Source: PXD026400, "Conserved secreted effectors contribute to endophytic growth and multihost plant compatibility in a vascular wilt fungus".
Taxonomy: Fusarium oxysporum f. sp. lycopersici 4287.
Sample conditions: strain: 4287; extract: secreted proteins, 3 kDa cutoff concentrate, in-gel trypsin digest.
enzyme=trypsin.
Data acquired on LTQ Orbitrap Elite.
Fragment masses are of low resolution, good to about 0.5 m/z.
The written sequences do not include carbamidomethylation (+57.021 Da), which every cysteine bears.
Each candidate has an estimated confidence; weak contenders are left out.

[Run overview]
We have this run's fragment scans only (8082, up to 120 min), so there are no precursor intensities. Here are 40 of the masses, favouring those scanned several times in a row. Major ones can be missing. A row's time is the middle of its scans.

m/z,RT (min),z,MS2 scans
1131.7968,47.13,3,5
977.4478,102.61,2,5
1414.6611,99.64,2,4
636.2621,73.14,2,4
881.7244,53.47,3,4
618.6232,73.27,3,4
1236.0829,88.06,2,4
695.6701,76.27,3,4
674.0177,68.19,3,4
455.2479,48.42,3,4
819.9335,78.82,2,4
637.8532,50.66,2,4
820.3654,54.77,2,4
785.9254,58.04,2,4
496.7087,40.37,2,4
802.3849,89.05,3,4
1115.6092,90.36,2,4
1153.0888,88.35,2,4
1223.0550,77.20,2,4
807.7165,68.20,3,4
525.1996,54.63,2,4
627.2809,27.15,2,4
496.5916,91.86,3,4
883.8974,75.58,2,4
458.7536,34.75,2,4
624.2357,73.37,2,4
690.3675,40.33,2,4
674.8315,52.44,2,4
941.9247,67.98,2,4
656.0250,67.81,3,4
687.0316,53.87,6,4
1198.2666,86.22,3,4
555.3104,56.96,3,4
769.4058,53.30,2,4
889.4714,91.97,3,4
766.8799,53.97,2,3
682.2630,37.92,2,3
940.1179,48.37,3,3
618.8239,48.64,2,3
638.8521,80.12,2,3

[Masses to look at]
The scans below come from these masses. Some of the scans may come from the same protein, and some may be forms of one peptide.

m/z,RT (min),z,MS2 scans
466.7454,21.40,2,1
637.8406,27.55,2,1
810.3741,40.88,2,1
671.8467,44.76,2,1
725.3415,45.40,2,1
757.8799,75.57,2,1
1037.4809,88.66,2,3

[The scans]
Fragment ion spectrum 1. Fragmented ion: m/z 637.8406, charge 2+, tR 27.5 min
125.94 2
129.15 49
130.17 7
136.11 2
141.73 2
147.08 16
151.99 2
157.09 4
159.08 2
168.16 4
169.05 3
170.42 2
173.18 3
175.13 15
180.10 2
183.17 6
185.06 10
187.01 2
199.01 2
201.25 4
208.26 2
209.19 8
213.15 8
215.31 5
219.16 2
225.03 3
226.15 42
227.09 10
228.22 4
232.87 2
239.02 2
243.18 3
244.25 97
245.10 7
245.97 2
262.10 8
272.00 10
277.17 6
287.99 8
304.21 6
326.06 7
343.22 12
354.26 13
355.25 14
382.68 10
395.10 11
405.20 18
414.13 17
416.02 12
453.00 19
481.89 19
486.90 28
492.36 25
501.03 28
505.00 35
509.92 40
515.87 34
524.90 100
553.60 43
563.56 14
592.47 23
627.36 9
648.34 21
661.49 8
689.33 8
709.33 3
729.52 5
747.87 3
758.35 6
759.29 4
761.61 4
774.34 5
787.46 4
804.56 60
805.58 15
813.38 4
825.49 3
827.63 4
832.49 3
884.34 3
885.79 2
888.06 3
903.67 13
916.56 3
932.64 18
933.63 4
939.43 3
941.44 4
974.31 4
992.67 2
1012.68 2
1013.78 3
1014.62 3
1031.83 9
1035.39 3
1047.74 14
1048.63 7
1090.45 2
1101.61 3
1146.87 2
Candidate peptides: {"AGVDKGVFEQPK": "almost certain, 99%"}
Protein: Histone H1 (FOXG_12732, A0A0J9VPX0)
What each peak is: b2 129.15, y1 147.08, y2-18 226.15, y2 244.25, b4 343.22, y3-18 354.26, y3-17 355.25, b7 627.36, y5 648.34, y6-18 729.52, y7-17 787.46, y7 804.56, y7 M+1 805.58, b9 903.67, y8 932.64, y8 M+1 933.63, b10-17 1014.62, b10 1031.83, y9 1047.74, y9 M+1 1048.63

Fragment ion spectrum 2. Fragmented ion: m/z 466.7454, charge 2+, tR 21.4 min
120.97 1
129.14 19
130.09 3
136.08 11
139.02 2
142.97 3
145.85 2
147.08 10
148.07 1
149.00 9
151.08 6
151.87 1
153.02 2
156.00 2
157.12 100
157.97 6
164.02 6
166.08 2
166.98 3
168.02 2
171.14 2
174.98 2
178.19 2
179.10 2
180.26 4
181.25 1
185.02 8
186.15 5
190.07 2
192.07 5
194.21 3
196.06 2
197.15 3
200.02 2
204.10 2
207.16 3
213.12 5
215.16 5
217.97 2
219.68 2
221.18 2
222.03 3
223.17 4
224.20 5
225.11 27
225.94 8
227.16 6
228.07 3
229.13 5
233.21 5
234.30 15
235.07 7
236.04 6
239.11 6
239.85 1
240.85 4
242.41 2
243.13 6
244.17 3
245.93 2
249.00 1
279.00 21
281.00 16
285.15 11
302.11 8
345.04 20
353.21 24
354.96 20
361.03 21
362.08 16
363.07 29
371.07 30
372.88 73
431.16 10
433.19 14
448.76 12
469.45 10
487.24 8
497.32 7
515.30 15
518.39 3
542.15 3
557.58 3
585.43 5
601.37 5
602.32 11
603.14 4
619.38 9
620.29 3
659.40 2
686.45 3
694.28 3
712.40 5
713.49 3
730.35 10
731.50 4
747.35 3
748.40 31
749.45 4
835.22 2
Candidate peptides: {"AIETFHSK": "almost certain, 99%"}
Protein: FAD-binding PCMH-type domain-containing protein (FOXG_03974, A0A0J9UMC8)
What each peak is: y1-18 129.14, y1 147.08, a2 157.12, b2 185.02, y2 234.30, y3-18 353.21, y3 371.07, y7^2 431.16, y4 518.39, y5-18 601.37, y5-17 602.32, y5-17 M+1 603.14, y5 619.38, y5 M+1 620.29, y6-18 730.35, y6-18 M+1 731.50, y6 748.40, y6 M+1 749.45

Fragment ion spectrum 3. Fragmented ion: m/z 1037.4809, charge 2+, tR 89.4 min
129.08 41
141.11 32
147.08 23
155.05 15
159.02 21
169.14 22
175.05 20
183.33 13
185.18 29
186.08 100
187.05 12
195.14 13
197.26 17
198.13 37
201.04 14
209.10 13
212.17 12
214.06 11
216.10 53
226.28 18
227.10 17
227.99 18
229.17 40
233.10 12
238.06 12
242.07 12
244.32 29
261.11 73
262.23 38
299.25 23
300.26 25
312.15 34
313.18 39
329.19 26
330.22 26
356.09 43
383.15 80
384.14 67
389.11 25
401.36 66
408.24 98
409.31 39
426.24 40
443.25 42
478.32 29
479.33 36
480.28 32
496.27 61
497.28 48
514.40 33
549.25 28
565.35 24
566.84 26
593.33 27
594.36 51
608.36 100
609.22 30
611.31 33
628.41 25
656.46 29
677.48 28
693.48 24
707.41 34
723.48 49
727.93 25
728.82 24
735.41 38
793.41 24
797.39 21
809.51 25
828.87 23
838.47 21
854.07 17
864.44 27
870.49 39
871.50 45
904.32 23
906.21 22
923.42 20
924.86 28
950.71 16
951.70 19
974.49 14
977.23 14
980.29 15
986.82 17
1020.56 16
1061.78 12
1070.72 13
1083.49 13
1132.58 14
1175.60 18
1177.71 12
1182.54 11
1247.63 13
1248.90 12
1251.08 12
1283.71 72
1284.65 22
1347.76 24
Candidate peptides: {"ANNTLNVTDNM[+15.9949]FDSLFNK": "almost certain, 99%"}
Protein: Histone H1 (FOXG_12732, A0A0J9VPX0)
What each peak is: y1-18 129.08, y1 147.08, b2-17 169.14, b2 186.08, y2 261.11, b3 300.26, b4-18 383.15, y3 408.24, y3 M+1 409.31, b5-18 496.27, b5 514.40, y5 608.36, y5 M+1 609.22, b6-17 611.31, b6 628.41, y6 723.48, y7 870.49

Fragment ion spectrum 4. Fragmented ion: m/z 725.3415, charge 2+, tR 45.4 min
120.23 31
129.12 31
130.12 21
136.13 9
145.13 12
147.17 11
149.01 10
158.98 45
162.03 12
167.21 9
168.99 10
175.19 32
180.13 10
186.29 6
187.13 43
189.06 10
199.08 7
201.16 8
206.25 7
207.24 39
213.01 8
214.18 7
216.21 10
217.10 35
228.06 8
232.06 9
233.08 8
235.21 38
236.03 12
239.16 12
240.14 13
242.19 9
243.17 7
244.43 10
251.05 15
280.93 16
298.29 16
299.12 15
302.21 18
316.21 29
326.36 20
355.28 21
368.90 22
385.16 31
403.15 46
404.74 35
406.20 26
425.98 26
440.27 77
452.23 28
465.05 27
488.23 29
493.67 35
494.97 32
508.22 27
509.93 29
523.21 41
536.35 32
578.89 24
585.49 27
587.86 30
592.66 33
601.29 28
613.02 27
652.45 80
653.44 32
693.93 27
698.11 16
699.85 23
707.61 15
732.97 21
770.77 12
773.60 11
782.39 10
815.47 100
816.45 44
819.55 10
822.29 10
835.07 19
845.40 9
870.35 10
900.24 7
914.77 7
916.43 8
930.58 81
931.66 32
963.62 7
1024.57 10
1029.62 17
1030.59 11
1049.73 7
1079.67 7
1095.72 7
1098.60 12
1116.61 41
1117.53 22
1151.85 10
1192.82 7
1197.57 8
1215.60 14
Candidate peptides: {"FSVSVDYPDQHR": "almost certain, 99%"}
Protein: FAD/NAD(P)-binding domain-containing protein (FOXG_15404, A0A0J9W384)
What each peak is: Imm-Y 136.13, y1 175.19, a2 207.24, b2-18 217.10, b2 235.21, b3-18 316.21, y3 440.27, y5 652.45, y5 M+1 653.44, y6 815.47, y6 M+1 816.45, y7 930.58, y7 M+1 931.66, y8 1029.62, y8 M+1 1030.59, y9-18 1098.60, y9 1116.61, y9 M+1 1117.53, y10-18 1197.57, y10 1215.60

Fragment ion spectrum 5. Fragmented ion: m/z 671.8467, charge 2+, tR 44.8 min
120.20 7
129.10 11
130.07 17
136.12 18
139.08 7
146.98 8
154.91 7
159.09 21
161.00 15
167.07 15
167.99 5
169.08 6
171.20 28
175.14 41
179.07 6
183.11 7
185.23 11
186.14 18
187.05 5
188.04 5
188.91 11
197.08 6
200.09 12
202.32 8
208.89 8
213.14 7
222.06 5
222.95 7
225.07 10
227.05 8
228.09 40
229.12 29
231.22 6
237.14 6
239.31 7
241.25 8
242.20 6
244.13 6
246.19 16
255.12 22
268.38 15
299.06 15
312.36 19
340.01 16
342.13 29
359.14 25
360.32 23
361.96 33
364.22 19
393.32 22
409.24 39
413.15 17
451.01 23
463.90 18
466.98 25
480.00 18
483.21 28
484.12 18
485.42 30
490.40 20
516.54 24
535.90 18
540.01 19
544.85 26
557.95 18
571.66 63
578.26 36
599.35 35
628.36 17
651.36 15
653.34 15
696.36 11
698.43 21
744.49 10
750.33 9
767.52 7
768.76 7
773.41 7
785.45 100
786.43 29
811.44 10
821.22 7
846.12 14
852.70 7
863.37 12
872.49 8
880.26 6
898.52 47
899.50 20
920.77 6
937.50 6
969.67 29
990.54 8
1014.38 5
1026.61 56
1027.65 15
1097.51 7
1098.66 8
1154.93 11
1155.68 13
Candidate peptides: {"STGAGALSVWTHR": "almost certain, 99%"}
Protein: FAD-binding PCMH-type domain-containing protein (FOXG_03974, A0A0J9UMC8)
What each peak is: Imm-W 159.09, b2-18 171.20, y1 175.14, b3-18 228.09, b3 246.19, y2 312.36, y6^2 393.32, y3 413.15, y8^2 485.42, y11^2 578.26, y4 599.35, y12^2 or b8-17 628.36, y5 698.43, b9 744.49, y6-18 767.52, y6 785.45, y6 M+1 786.43, y7 898.52, y7 M+1 899.50, y8 969.67, y9 1026.61, y9 M+1 1027.65, y10 1097.51

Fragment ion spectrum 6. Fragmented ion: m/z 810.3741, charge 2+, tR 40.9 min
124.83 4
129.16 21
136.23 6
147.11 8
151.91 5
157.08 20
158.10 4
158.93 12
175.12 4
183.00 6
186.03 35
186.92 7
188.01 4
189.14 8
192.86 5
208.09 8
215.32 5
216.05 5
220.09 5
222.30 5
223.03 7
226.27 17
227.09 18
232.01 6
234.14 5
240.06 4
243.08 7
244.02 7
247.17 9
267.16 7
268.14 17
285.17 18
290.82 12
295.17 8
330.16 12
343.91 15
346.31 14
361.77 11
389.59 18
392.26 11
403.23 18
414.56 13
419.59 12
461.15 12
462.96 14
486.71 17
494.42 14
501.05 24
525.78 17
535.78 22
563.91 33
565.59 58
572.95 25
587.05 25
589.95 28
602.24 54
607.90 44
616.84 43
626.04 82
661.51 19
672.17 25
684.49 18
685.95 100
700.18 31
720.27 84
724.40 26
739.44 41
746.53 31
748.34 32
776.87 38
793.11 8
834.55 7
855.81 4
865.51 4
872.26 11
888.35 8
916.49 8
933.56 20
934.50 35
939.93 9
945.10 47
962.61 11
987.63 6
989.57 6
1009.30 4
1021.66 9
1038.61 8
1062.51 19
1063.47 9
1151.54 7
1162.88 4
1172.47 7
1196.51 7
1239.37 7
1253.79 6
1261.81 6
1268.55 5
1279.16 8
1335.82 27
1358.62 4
Candidate peptides: {"NAVGSEQWTVSDNGR": "highly likely, 95%"}
Protein: FAD-binding PCMH-type domain-containing protein (FOXG_03974, A0A0J9UMC8)
What each peak is: y1-18 157.08, Imm-W 158.93, y1 175.12, b2 186.03, y2 232.01, b3-18 267.16, b3-17 268.14, b3 285.17, y3 346.31, y4 461.15, y7 748.34, b8 872.26, y8-18 916.49, y8 934.50, y9 1062.51, y9 M+1 1063.47, y12 1335.82

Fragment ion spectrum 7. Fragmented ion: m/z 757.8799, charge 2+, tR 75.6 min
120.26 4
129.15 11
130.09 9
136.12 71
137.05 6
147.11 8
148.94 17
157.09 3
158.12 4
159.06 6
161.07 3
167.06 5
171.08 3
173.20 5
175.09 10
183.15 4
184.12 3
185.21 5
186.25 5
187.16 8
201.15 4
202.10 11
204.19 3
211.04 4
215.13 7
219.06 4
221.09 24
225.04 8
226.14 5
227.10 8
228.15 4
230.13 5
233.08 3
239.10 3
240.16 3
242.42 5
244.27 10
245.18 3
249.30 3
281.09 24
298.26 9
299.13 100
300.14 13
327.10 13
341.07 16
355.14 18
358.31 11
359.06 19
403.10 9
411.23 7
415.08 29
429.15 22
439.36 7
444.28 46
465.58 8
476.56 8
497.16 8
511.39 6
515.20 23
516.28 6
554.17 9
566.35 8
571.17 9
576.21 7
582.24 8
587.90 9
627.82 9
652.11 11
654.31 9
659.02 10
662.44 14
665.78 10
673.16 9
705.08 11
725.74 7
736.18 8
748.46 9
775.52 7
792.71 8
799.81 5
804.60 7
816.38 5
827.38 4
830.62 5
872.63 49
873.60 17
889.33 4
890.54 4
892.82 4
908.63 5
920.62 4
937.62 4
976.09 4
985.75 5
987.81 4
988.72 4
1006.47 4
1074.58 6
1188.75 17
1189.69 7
Candidate peptides: {"YYNSDPLFAPSLK": "almost certain, 99%"}
Protein: Acetylxylan esterase (FOXG_14630, A0A0J9VZG1)
What each peak is: Imm-F 120.26, y1-18 129.15, y1 147.11, a2 299.13, b2 327.10, y4 444.28, y5 515.20, y5 M+1 516.28, y6 662.44, y7 775.52, y8 872.63, y8 M+1 873.60, y10 1074.58, y11 1188.75, y11 M+1 1189.69

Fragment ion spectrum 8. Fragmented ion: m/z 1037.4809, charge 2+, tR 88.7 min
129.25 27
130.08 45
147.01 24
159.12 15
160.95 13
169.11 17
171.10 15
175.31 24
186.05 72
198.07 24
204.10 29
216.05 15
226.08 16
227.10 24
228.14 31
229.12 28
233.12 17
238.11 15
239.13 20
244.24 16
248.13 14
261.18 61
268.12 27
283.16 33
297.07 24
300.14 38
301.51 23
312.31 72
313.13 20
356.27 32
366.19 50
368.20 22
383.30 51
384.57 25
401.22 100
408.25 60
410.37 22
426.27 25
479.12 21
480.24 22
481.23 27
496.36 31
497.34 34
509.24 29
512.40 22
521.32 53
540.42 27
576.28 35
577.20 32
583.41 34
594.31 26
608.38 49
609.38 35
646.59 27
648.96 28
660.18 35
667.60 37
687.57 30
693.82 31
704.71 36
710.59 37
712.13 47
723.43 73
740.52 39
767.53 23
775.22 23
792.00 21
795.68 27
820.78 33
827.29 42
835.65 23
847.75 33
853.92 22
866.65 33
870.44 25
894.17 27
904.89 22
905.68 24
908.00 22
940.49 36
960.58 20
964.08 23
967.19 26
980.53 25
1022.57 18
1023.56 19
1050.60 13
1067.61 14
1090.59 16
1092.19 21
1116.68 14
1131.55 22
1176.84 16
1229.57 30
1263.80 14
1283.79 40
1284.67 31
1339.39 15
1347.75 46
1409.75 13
Same precursor as scan 3. Recurring here: scan 3's b2, b3, y1, y2, y3, y5, y6 and y7.
Candidate peptides: {"ANNTLNVTDNM[+15.9949]FDSLFNK": "almost certain, 99%"}
Protein: Histone H1 (FOXG_12732, A0A0J9VPX0)
What each peak is: y1 147.01, b2-17 169.11, b2 186.05, y2 261.18, b3-17 283.16, b3 300.14, b4 401.22, y3 408.25, b5-18 496.36, y4 521.32, y5 608.38, y6 723.43, y7 870.44, y9 1131.55, y11 1347.75

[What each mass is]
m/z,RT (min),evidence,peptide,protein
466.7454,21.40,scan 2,AIETFHSK,FAD-binding PCMH-type domain-containing protein (A0A0J9UMC8)
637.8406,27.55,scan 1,AGVDKGVFEQPK,Histone H1 (A0A0J9VPX0)
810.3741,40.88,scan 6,NAVGSEQWTVSDNGR,FAD-binding PCMH-type domain-containing protein (A0A0J9UMC8)
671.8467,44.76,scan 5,STGAGALSVWTHR,FAD-binding PCMH-type domain-containing protein (A0A0J9UMC8)
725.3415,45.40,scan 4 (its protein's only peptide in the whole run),FSVSVDYPDQHR,FAD/NAD(P)-binding domain-containing protein (A0A0J9W384) (rests on one peptide)
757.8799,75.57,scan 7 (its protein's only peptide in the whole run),YYNSDPLFAPSLK,Acetylxylan esterase (A0A0J9VZG1) (rests on one peptide)
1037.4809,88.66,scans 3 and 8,ANNTLNVTDNM[+15.9949]FDSLFNK,Histone H1 (A0A0J9VPX0)

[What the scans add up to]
- Scans 1, 3 and 8: 2 peptides of Histone H1 (FOXG_12732, A0A0J9VPX0). These scans cover residues 50-67 and 71-82 of its 228 residues.
- Scans 2, 5 and 6: 3 peptides of FAD-binding PCMH-type domain-containing protein (FOXG_03974, A0A0J9UMC8). These scans cover residues 156-168, 314-321 and 547-561 of its 567 residues.